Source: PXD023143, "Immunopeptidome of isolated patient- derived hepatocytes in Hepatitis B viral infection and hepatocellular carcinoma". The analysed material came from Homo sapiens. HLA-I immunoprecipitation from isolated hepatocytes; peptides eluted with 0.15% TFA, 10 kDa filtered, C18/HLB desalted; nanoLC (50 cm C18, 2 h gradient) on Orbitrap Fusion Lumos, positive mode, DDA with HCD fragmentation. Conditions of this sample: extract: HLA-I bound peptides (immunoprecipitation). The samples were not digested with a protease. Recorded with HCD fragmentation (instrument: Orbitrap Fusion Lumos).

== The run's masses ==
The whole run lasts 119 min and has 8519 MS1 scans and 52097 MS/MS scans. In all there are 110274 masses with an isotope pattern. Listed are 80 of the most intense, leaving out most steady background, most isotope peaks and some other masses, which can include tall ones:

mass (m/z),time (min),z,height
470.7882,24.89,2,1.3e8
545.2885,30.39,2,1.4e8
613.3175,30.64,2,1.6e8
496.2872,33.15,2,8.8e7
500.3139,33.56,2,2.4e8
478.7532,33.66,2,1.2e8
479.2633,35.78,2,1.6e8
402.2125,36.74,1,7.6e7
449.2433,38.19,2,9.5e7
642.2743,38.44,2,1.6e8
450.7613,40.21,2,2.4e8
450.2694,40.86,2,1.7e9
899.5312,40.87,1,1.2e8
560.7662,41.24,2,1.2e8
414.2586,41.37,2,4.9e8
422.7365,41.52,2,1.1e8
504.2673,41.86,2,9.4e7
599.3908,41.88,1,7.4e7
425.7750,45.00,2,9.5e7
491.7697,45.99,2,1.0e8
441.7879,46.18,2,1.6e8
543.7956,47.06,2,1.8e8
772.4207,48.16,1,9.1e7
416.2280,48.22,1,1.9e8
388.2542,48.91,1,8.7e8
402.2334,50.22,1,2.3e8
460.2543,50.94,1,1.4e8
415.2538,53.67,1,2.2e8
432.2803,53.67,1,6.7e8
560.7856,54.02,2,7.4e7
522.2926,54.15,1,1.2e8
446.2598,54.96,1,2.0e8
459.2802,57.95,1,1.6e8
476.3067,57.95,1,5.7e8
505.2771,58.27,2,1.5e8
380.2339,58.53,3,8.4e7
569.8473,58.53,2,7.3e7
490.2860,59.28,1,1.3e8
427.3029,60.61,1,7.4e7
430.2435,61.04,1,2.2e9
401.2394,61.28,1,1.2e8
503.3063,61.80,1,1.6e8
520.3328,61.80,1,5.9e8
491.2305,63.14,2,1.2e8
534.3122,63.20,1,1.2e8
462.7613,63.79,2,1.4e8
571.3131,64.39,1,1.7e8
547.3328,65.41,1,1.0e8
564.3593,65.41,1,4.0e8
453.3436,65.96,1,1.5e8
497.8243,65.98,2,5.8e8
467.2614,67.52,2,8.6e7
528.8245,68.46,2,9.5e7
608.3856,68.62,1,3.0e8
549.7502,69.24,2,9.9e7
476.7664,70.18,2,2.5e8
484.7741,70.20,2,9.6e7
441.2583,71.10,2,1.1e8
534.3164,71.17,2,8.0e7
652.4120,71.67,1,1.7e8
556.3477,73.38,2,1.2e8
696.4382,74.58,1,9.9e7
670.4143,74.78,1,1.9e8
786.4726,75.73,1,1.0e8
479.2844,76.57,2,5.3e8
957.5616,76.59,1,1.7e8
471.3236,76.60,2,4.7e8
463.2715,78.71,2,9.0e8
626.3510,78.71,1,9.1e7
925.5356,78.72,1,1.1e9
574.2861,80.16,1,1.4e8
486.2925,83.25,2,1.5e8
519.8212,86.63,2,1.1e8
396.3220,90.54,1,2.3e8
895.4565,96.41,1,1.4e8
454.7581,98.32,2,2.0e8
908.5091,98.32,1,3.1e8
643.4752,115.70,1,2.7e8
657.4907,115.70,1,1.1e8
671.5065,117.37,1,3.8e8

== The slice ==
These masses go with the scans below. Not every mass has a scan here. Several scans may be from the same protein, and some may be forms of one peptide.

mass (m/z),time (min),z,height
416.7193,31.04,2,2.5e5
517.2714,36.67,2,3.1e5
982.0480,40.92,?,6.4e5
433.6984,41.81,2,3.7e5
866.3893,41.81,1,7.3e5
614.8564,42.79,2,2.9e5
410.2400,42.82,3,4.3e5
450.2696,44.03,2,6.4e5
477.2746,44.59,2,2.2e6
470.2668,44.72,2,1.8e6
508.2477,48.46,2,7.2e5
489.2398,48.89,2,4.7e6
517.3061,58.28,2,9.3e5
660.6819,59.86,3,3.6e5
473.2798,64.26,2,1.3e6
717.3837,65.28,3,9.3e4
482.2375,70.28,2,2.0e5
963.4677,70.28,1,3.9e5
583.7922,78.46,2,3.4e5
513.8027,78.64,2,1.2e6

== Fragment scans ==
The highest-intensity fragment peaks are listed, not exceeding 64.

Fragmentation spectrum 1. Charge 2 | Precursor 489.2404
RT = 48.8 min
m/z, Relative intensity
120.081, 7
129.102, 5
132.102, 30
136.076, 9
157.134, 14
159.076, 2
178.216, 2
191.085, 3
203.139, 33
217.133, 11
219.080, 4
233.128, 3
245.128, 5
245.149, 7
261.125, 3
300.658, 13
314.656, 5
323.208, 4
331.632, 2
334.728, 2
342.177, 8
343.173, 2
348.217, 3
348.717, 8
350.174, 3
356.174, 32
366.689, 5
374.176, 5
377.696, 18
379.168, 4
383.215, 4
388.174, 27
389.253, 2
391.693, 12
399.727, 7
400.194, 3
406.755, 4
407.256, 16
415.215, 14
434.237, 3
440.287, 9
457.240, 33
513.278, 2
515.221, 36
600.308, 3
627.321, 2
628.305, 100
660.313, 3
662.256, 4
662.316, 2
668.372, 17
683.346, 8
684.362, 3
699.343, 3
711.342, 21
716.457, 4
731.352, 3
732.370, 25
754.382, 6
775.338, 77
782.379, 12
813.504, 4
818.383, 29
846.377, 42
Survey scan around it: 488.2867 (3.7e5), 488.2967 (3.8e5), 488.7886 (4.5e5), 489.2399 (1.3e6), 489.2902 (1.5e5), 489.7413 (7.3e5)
Ions assigned: 132.102 [y1], 203.139 [y2], 350.174 [y3], 343.173 [b3], 400.194 [b4], 515.221 [b5], 628.305 [b6], 314.656 [b6(2+)], 775.338 [b7], 388.174 [b7(2+)], 846.377 [b8], 711.342 [b7-CH4SO], 379.168 [b7-H2O(2+)], 782.379 [b8-CH4SO], 159.076 [a2], 600.308 [a6], 818.383 [a8], 457.240 [precursor-CH4SO(2+)], 191.085 [M[+15.9949]A-CO internal], 219.080 [M[+15.9949]A internal], 261.125 [IM[+15.9949] internal]
Candidates, best first:
1) DARGDIM[+15.9949]AI - 99%

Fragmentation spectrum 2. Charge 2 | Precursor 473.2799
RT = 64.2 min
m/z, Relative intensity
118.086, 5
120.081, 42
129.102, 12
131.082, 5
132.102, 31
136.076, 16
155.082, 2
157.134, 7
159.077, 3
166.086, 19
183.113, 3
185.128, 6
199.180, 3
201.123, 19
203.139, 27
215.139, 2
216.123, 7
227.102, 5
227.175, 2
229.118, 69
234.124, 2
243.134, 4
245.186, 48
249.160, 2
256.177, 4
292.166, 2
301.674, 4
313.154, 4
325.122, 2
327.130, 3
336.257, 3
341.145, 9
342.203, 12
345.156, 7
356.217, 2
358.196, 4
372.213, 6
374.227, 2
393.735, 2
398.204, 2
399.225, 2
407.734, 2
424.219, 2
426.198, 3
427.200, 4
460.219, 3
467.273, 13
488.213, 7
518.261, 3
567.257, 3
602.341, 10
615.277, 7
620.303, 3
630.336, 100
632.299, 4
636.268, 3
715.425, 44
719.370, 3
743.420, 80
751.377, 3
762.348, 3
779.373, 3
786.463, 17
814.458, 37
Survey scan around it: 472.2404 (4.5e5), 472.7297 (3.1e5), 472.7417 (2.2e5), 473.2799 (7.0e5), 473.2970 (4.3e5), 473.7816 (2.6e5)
Ions assigned: 132.102 [y1], 203.139 [y2], 256.177 [b2], 467.273 [b5], 630.336 [b6], 743.420 [b7], 372.213 [b7(2+)], 814.458 [b8], 407.734 [b8(2+)], 185.128 [y2-H2O], 602.341 [a6], 715.425 [a7], 786.463 [a8], 155.082 [PG internal], 136.076 [immonium Y]
Candidates, best first:
1) RVPGGYLAL - 99%

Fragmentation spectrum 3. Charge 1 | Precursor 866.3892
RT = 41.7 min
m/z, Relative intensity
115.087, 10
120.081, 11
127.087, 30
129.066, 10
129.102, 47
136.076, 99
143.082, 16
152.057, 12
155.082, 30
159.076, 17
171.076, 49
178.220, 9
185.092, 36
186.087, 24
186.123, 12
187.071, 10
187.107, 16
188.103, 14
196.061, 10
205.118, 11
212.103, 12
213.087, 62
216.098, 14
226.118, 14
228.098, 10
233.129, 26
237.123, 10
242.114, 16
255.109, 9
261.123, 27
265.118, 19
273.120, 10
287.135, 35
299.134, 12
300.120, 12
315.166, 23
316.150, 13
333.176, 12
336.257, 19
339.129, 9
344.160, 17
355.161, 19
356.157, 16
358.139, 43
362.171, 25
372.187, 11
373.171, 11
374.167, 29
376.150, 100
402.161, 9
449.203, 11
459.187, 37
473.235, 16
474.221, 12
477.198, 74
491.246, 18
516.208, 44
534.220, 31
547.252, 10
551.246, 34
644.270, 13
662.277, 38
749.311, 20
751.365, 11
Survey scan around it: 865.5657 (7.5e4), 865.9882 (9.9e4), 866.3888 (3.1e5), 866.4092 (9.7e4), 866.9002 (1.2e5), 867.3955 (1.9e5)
Ions assigned: 205.118 [y2], 333.176 [y3], 491.246 [y5], 751.365 [y7], 213.087 [b2], 376.150 [b3], 477.198 [b4], 534.220 [b5], 662.277 [b6], 749.311 [b7], 187.107 [y2-H2O], 315.166 [y3-H2O], 372.187 [y4-H2O], 373.171 [y4-NH3], 473.235 [y5-H2O], 474.221 [y5-NH3], 459.187 [b4-H2O], 516.208 [b5-H2O], 644.270 [b6-H2O], 185.092 [a2], 449.203 [a4], 159.076 [TG internal], 186.087 [GQ internal], 188.103 [QS-CO internal], 216.098 [QS internal], 233.129 [PY-CO internal], 237.123 [YT-CO internal], 255.109 [GQS-H2O internal], 261.123 [PY internal], 265.118 [YT internal], 273.120 [GQS internal], 287.135 [TGQ internal], 344.160 [PYT-H2O internal], 362.171 [PYT internal], 374.167 [TGQS internal], 547.252 [PYTGQ internal], 136.076 [immonium Y]
Candidates, best first:
1) DPYTGQSV - 99%

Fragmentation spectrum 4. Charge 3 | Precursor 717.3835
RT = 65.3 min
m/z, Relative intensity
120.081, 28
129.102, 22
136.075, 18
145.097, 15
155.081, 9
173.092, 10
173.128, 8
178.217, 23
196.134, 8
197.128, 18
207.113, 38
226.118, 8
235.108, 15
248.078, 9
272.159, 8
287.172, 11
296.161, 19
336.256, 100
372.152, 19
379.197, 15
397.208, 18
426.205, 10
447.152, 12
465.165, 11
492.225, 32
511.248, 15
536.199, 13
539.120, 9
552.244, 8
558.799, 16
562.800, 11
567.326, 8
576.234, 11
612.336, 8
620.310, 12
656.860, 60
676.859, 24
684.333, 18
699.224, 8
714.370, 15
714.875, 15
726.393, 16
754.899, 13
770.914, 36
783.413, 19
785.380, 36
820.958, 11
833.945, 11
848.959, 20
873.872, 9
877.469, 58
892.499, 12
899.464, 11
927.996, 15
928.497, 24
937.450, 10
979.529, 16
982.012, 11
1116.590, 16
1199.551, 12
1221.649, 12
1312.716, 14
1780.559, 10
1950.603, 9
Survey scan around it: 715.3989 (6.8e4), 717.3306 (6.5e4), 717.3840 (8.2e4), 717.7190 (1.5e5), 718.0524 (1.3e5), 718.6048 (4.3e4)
Ions assigned: 892.499 [y8], 979.529 [y9], 1116.590 [y10], 558.799 [y10(2+)], 1312.716 [y12], 656.860 [y12(2+)], 714.370 [y13(2+)], 770.914 [y14(2+)], 848.959 [y16(2+)], 877.469 [y17(2+)], 927.996 [y18(2+)], 296.161 [b3], 397.208 [b4], 511.248 [b6], 207.113 [b2-H2O], 379.197 [b4-H2O], 197.128 [a2], 714.875 [y13(2+)+i], 928.497 [y18(2+)+i]
Candidates, best first:
1) [-17.0265]-QIATGGVIDPVHSHRVPVDVA - 99%

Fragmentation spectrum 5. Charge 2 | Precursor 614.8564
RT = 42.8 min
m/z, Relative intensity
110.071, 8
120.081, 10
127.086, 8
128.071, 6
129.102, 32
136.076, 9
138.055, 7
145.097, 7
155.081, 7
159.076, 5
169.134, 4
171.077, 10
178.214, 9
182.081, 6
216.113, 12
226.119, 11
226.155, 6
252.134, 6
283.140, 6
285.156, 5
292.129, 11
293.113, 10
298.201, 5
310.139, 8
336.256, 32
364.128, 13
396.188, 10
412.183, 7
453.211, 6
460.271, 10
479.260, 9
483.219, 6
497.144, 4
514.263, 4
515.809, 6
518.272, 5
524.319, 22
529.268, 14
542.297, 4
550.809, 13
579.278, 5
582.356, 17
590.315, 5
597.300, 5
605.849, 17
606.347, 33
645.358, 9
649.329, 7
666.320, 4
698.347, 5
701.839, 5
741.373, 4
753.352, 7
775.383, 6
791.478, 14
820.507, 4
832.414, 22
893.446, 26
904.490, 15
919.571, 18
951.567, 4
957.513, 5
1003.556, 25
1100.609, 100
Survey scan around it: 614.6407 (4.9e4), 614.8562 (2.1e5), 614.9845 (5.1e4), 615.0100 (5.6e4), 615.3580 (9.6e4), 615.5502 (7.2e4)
Ions assigned: 182.081 [y1], 310.139 [y2], 904.490 [y7], 1003.556 [y8], 1100.609 [y9], 550.809 [y9(2+)], 226.155 [b2], 820.507 [b7], 919.571 [b8], 524.319 [b9(2+)], 292.129 [y2-H2O], 293.113 [y2-NH3], 542.297 [y9-NH3(2+)], 515.809 [b9-NH3(2+)], 605.849 [precursor-H2O(2+)], 606.347 [precursor-NH3(2+)], 136.076 [immonium Y]
Candidates, best first:
1) KPVERPLVQY - 99%

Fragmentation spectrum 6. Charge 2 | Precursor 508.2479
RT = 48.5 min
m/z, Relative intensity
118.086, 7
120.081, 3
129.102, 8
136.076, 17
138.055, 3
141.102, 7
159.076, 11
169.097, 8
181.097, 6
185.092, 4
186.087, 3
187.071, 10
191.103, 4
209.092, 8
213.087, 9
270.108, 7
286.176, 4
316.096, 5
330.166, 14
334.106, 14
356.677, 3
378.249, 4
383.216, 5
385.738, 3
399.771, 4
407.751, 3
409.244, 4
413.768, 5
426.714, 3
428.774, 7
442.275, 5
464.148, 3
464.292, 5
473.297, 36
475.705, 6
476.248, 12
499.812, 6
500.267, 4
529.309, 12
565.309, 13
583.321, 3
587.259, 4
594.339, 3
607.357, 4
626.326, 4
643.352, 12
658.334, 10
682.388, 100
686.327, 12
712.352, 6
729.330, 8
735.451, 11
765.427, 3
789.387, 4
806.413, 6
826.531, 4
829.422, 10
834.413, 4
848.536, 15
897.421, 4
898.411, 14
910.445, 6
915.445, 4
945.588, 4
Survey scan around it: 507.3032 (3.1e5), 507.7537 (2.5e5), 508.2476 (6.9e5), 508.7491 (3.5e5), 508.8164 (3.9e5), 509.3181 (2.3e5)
Ions assigned: 118.086 [y1], 330.166 [y3], 682.388 [y6], 829.422 [y7], 187.071 [b2], 334.106 [b3], 587.259 [b5], 686.327 [b6], 898.411 [b8], 765.427 [y7-CH4SO], 270.108 [b3-CH4SO], 316.096 [b3-H2O], 834.413 [b8-CH4SO], 159.076 [a2], 658.334 [a6], 476.248 [precursor-CH4SO(2+)], 500.267 [M[+15.9949]PRV internal], 565.309 [PRVPD internal]
Candidates, best first:
1) DAM[+15.9949]PRVPDV - 99%
Likely co-fragmented peptide: APLKRFLTA [z=2] - 169.097 [b2], 191.103 [y2], 607.357 [y5], 735.451 [y6], 826.531 [b7], 848.536 [y7], 945.588 [y8]

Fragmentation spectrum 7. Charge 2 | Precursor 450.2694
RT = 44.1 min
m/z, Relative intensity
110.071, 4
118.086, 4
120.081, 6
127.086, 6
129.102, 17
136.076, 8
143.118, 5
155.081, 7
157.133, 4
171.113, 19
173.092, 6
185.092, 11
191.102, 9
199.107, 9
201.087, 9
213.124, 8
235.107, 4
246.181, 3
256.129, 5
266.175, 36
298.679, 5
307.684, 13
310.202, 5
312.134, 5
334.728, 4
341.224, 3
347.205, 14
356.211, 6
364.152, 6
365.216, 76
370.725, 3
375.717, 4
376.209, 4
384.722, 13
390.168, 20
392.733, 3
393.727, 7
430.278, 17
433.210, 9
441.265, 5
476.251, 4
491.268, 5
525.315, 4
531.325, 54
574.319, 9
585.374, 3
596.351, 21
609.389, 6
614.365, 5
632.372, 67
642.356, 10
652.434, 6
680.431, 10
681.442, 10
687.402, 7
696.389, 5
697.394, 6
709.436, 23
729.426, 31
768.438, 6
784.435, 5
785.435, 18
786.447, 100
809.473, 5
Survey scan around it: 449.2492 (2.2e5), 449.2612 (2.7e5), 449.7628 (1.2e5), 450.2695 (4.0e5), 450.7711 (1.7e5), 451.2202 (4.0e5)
Ions assigned: 430.278 [y4], 531.325 [y5], 632.372 [y6], 729.426 [y7], 365.216 [y7(2+)], 786.447 [y8], 393.727 [y8(2+)], 171.113 [b2], 697.394 [b7], 768.438 [b8], 384.722 [b8(2+)], 614.365 [y6-H2O], 307.684 [y6-H2O(2+)], 356.211 [y7-H2O(2+)], 375.717 [b8-H2O(2+)], 376.209 [b8-NH3(2+)], 143.118 [a2], 441.265 [precursor-H2O(2+)], 127.086 [GP-CO internal], 155.081 [GP internal], 173.092 [TA internal], 199.107 [PT internal], 256.129 [GPT internal]
Candidates, best first:
1) IGPTTARAL - 99%

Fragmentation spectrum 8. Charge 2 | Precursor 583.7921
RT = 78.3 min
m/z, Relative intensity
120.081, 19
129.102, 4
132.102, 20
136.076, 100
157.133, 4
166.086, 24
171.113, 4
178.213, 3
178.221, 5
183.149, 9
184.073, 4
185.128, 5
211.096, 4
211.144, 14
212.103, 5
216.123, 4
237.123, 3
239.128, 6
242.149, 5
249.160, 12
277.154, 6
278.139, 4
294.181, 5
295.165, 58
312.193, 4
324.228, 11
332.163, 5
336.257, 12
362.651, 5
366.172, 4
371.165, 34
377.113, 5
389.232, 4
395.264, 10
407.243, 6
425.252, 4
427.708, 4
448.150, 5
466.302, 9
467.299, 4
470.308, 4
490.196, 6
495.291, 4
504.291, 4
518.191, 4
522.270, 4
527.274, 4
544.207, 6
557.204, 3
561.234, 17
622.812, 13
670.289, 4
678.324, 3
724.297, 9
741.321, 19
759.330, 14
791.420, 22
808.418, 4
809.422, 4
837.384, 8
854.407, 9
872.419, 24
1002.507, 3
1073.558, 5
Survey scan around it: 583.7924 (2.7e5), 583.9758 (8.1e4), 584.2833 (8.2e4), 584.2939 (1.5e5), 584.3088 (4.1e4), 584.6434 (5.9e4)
Ions assigned: 132.102 [y1], 295.165 [y2], 185.128 [b2], 332.163 [b3], 561.234 [b5], 759.330 [b7], 872.419 [b8], 277.154 [y2-H2O], 544.207 [b5-NH3], 741.321 [b7-H2O], 808.418 [b8-CH4SO], 854.407 [b8-H2O], 157.133 [a2], 212.103 [NP internal], 294.181 [PTL-H2O internal], 312.193 [PTL internal], 377.113 [M[+15.9949]DN internal], 490.196 [LM[+15.9949]DN internal], 136.076 [immonium Y]
Candidates, best first:
1) ALM[+15.9949]DNPTLYL - 99%

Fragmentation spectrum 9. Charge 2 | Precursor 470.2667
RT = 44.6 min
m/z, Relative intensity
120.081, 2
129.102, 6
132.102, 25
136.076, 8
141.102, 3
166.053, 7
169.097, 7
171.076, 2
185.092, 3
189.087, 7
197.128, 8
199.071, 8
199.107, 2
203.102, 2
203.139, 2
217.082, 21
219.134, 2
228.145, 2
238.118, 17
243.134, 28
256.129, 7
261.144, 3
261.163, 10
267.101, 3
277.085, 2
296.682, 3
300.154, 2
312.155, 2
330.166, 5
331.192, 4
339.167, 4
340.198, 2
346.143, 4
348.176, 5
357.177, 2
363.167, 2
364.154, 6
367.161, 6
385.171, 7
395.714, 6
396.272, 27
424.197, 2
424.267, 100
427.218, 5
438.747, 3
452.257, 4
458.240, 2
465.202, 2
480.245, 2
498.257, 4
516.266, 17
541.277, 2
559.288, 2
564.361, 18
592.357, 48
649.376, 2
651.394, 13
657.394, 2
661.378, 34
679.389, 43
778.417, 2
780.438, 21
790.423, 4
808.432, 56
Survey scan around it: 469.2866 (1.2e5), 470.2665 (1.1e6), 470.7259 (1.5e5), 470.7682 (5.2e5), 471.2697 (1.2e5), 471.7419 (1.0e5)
Ions assigned: 132.102 [y1], 261.144 [y2], 348.176 [y3], 516.266 [y5], 228.145 [b2], 424.267 [b4], 261.163 [b5(2+)], 592.357 [b6], 296.682 [b6(2+)], 679.389 [b7], 340.198 [b7(2+)], 808.432 [b8], 243.134 [y2-H2O], 330.166 [y3-H2O], 498.257 [y5-H2O], 661.378 [b7-H2O], 331.192 [b7-H2O(2+)], 790.423 [b8-H2O], 395.714 [b8-H2O(2+)], 396.272 [a4], 564.361 [a6], 651.394 [a7], 780.438 [a8], 141.102 [AP-CO internal], 169.097 [AP internal], 189.087 [SE-CO internal], 197.128 [PV internal], 199.071 [SE-H2O internal], 217.082 [SE internal], 238.118 [PAS-H2O internal], 256.129 [PAS internal], 385.171 [PASE internal]
Candidates, best first:
1) RAPVPASEL - 99%

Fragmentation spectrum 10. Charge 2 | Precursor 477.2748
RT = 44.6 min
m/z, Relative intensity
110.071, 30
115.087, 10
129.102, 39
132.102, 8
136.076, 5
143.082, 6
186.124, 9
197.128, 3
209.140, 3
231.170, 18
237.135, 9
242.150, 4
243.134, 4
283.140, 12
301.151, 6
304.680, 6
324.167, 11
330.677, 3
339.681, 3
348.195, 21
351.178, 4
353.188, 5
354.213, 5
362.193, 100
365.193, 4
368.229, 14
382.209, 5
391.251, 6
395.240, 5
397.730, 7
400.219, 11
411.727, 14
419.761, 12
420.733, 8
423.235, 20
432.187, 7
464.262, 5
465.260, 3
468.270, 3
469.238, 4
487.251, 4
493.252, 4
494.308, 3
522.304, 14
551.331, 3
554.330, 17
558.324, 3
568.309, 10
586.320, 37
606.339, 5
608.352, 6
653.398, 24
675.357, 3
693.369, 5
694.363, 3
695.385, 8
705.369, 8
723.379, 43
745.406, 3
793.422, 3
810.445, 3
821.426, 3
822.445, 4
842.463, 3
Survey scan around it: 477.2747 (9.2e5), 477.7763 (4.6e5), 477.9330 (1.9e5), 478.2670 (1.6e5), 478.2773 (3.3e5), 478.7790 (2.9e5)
Ions assigned: 132.102 [y1], 231.170 [y2], 368.229 [y3], 554.330 [y5], 653.398 [y6], 391.251 [y7(2+)], 419.761 [y8(2+)], 301.151 [b3], 400.219 [b4], 487.251 [b5], 586.320 [b6], 723.379 [b7], 362.193 [b7(2+)], 822.445 [b8], 411.727 [b8(2+)], 283.140 [b3-H2O], 382.209 [b4-H2O], 469.238 [b5-H2O], 568.309 [b6-H2O], 705.369 [b7-H2O], 353.188 [b7-H2O(2+)], 558.324 [a6], 695.385 [a7], 468.270 [precursor-H2O(2+)], 186.124 [GK internal], 209.140 [VH-CO internal], 237.135 [VH internal], 324.167 [SVH internal], 423.235 [VSVH internal], 110.071 [immonium H]
Candidates, best first:
1) DGKVSVHVI - 99%
Likely co-fragmented peptide: AAVNHISQL [z=2] - 143.082 [b2], 242.150 [b3], 493.252 [b5], 606.339 [b6], 693.369 [b7], 810.445 [y7], 821.426 [b8]

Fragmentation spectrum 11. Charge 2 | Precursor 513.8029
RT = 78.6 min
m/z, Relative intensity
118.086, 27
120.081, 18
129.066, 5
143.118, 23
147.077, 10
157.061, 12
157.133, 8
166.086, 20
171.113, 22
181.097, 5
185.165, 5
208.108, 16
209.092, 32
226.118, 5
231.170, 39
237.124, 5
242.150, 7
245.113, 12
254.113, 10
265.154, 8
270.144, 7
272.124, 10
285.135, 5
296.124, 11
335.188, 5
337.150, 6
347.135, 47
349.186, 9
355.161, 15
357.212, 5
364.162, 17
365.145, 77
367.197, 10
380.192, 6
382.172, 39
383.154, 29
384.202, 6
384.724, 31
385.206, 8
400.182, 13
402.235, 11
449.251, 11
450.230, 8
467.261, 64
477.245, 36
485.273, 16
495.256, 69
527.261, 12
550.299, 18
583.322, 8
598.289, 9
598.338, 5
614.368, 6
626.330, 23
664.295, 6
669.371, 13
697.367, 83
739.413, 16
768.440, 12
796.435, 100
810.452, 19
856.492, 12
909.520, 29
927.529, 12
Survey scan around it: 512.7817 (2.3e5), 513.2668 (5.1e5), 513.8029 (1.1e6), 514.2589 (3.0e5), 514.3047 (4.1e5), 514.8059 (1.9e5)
Ions assigned: 118.086 [y1], 231.170 [y2], 614.368 [y5], 856.492 [y7], 927.529 [y8], 171.113 [b2], 550.299 [b5], 697.367 [b6], 349.186 [b6(2+)], 796.435 [b7], 909.520 [b8], 143.118 [a2], 669.371 [a6], 768.440 [a7], 380.192 [LEH internal], 384.202 [HFV internal], 527.261 [LEHF internal], 120.081 [immonium F]
Candidates, best first:
1) VALEHFVLV - 99%

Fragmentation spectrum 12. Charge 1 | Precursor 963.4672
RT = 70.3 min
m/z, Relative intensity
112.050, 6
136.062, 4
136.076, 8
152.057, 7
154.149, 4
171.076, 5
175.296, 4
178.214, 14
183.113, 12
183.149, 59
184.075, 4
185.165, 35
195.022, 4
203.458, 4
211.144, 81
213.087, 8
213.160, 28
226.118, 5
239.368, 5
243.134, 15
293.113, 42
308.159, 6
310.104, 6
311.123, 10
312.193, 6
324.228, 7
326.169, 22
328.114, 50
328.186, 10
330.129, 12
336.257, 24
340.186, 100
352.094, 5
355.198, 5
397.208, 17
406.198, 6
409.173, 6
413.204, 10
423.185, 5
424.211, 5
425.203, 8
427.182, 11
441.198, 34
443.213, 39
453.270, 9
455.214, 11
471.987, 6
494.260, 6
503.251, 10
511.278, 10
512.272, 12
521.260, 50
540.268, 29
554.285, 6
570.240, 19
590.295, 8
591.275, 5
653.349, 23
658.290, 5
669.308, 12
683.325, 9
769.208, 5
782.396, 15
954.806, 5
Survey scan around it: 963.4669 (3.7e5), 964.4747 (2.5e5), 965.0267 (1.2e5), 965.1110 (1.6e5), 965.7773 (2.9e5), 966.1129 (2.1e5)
Ions assigned: 311.123 [y2], 424.211 [y3], 521.260 [y4], 213.160 [b2], 328.186 [b3], 443.213 [b4], 540.268 [b5], 653.349 [b6], 782.396 [b7], 293.113 [y2-H2O], 406.198 [y3-H2O], 503.251 [y4-H2O], 425.203 [b4-H2O], 185.165 [a2], 512.272 [a5], 326.169 [DPL internal], 328.114 [DDP internal], 330.129 [VDD internal], 340.186 [PLE internal], 427.182 [VDDP internal], 441.198 [DDPL internal], 455.214 [DPLE internal], 136.076 [immonium Y]
Candidates, best first:
1) LVDDPLEY - 99%

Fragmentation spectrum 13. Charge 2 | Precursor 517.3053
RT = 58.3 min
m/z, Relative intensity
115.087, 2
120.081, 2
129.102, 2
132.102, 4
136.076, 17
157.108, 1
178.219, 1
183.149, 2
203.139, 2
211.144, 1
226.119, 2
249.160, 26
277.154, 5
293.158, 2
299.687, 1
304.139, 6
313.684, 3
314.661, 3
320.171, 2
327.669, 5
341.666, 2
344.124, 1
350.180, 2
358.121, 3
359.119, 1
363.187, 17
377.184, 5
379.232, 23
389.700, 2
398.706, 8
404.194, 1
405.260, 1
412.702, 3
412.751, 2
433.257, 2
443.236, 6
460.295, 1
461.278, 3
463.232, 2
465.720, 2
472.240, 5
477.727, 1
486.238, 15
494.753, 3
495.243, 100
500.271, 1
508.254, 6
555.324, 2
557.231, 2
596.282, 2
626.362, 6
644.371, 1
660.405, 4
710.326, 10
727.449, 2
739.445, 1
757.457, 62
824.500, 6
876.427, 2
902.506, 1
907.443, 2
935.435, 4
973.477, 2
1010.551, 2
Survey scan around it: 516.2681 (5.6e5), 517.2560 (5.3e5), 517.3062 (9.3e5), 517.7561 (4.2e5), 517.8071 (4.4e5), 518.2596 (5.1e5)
Ions assigned: 132.102 [y1], 203.139 [y2], 660.405 [y6], 757.457 [y7], 379.232 [y7(2+)], 277.154 [b2], 902.506 [b8], 739.445 [y7-H2O], 249.160 [a2], 555.324 [PTRVT internal], 626.362 [PTRVTA internal], 136.076 [immonium Y]
Candidates, best first:
1) YLPTRVTAI - 90%

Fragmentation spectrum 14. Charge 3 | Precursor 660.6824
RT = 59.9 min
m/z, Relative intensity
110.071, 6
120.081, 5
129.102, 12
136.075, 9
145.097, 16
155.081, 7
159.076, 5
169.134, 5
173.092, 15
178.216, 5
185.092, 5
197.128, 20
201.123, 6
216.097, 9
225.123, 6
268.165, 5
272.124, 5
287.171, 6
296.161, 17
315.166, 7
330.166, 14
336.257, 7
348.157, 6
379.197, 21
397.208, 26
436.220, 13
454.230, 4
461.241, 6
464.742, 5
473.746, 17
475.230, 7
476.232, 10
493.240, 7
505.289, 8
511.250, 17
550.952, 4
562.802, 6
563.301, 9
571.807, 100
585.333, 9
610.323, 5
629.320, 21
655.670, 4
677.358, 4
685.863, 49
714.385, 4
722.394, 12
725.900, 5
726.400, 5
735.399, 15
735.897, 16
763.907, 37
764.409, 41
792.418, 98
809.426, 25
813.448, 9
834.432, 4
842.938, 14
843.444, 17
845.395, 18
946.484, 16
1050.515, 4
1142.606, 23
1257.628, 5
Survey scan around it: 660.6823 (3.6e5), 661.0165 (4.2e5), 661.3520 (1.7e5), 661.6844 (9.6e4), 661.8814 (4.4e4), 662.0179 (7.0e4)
Compared with scan 4, this peptide measures about 170.10 Da lighter. Recurring here: scan 4's b3, b4 and b6. Shifted by that mass, divided by the ion's charge: that scan's y8 to 722.394 (y6 here), y9 to 809.426 (y7 here), y10 to 946.484 (y8 here), y10(2+) to 473.746 (y8(2+) here), y12 to 1142.606 (y10 here).
Ions assigned: 330.166 [y3], 585.333 [y5], 722.394 [y6], 809.426 [y7], 946.484 [y8], 473.746 [y8(2+)], 1142.606 [y10], 571.807 [y10(2+)], 1257.628 [y11], 629.320 [y11(2+)], 685.863 [y12(2+)], 735.399 [y13(2+)], 763.907 [y14(2+)], 792.418 [y15(2+)], 842.938 [y16(2+)], 225.123 [b2], 296.161 [b3], 397.208 [b4], 454.230 [b5], 511.250 [b6], 610.323 [b7], 464.742 [y8-H2O(2+)], 562.802 [y10-H2O(2+)], 834.432 [y16-NH3(2+)], 379.197 [b4-H2O], 436.220 [b5-H2O], 493.240 [b6-H2O], 197.128 [a2], 268.165 [a3], 145.097 [AT-CO internal], 155.081 [AT-H2O internal], 159.076 [TG internal], 173.092 [AT internal], 216.097 [TGG internal], 315.166 [TGGV internal], 110.071 [immonium H], 735.897 [y13(2+)+i], 764.409 [y14(2+)+i], 843.444 [y16(2+)+i]
Candidates, best first:
1) [-17.0265]-QIATGGVIDPVHSHRVPVD - 99%

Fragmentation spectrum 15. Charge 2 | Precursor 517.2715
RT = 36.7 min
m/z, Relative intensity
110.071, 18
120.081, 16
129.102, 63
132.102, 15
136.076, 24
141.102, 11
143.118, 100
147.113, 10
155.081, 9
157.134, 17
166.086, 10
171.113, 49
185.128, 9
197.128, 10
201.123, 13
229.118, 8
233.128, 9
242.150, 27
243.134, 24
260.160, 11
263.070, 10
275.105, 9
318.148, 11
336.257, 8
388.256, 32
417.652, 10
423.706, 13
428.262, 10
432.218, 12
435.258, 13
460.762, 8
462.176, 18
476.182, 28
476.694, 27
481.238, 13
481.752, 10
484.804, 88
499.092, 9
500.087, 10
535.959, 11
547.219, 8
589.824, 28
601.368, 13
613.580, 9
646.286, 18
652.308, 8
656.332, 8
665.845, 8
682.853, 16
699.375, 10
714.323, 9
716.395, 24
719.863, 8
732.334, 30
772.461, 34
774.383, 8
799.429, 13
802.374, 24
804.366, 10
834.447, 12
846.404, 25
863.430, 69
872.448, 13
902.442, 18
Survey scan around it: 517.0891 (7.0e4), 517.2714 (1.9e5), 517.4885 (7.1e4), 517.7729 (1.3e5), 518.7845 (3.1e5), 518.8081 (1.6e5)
Ions assigned: 132.102 [y1], 260.160 [y2], 388.256 [y3], 601.368 [y5], 716.395 [y6], 863.430 [y7], 432.218 [y7(2+)], 481.752 [y8(2+)], 171.113 [b2], 318.148 [b3], 547.219 [b5], 646.286 [b6], 774.383 [b7], 902.442 [b8], 242.150 [y2-H2O], 243.134 [y2-NH3], 799.429 [y7-CH4SO], 846.404 [y7-NH3], 423.706 [y7-NH3(2+)], 143.118 [a2], 476.182 [VM[+15.9949]DN internal]
Candidates, best first:
1) AVM[+15.9949]DNVKQI - 99%

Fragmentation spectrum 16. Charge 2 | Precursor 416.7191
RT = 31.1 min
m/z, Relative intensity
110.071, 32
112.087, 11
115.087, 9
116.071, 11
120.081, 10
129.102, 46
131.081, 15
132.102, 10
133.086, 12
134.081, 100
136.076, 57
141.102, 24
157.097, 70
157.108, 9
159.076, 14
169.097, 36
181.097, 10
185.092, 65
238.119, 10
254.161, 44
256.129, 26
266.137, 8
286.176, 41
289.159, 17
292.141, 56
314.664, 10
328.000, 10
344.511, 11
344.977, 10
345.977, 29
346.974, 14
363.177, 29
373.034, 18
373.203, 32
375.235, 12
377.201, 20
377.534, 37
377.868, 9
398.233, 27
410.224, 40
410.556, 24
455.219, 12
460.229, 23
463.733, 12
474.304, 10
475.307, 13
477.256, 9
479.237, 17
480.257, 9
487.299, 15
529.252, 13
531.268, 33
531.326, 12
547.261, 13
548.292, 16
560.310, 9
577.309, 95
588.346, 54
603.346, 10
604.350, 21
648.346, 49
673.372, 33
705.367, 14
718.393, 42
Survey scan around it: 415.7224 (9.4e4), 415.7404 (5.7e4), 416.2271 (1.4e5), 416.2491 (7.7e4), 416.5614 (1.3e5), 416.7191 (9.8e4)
Ions assigned: 286.176 [y3], 480.257 [y5], 577.309 [y6], 289.159 [y6(2+)], 648.346 [y7], 373.203 [y8(2+)], 185.092 [b2], 256.129 [b3], 547.261 [b6], 238.119 [b3-H2O], 529.252 [b6-H2O], 157.097 [a2], 292.141 [PGH internal], 363.177 [APGH internal], 460.229 [PAPGH internal], 110.071 [immonium H]
Candidates, best first:
1) SPAPGHPAV - 99%

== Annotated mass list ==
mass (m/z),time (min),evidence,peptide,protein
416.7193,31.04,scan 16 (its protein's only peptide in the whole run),SPAPGHPAV,MAP2K4 (rests on one peptide)
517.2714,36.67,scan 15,AVM[+15.9949]DNVKQI,DYSF
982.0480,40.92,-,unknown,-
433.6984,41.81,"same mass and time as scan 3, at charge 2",DPYTGQSV,PLEC
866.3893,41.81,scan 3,DPYTGQSV,PLEC
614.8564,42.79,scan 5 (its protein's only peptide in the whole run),KPVERPLVQY,SSH2 (rests on one peptide)
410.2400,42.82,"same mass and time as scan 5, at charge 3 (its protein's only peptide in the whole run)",KPVERPLVQY,SSH2 (rests on one peptide)
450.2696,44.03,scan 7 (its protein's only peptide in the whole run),IGPTTARAL,Mgu (rests on one peptide)
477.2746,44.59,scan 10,DGKVSVHVI,FASN
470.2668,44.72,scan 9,RAPVPASEL,PLEC
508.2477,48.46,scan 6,DAM[+15.9949]PRVPDV,PLEC
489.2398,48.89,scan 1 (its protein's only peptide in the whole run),DARGDIM[+15.9949]AI,SLC23A1 (rests on one peptide)
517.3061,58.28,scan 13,YLPTRVTAI,FASN
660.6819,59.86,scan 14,[-17.0265]-QIATGGVIDPVHSHRVPVD,PLEC (or a close relative)
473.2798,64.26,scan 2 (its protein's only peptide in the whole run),RVPGGYLAL,PRMT9 (rests on one peptide)
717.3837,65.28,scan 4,[-17.0265]-QIATGGVIDPVHSHRVPVDVA,PLEC (or a close relative)
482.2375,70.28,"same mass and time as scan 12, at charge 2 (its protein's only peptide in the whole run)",LVDDPLEY,PALM2AKAP2 (rests on one peptide)
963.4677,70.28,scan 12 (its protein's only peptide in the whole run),LVDDPLEY,PALM2AKAP2 (rests on one peptide)
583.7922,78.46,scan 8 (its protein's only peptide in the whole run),ALM[+15.9949]DNPTLYL,TAF6 (rests on one peptide)
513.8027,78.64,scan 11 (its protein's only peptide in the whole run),VALEHFVLV,TRMT1L (rests on one peptide)

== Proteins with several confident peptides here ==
- Scans 3, 4, 6, 9 and 14: 5 peptides of Plectin (PLEC, Q15149). These scans cover residues 397-405, 2946-2966, 3244-3251 and 3446-3454 of its 4684 residues. 2 of the peptides could also come from a close relative.
- Scans 10 and 13: 2 peptides of Fatty acid synthase (FASN, P49327). These scans cover residues 1047-1055 and 2469-2477 of its 2511 residues.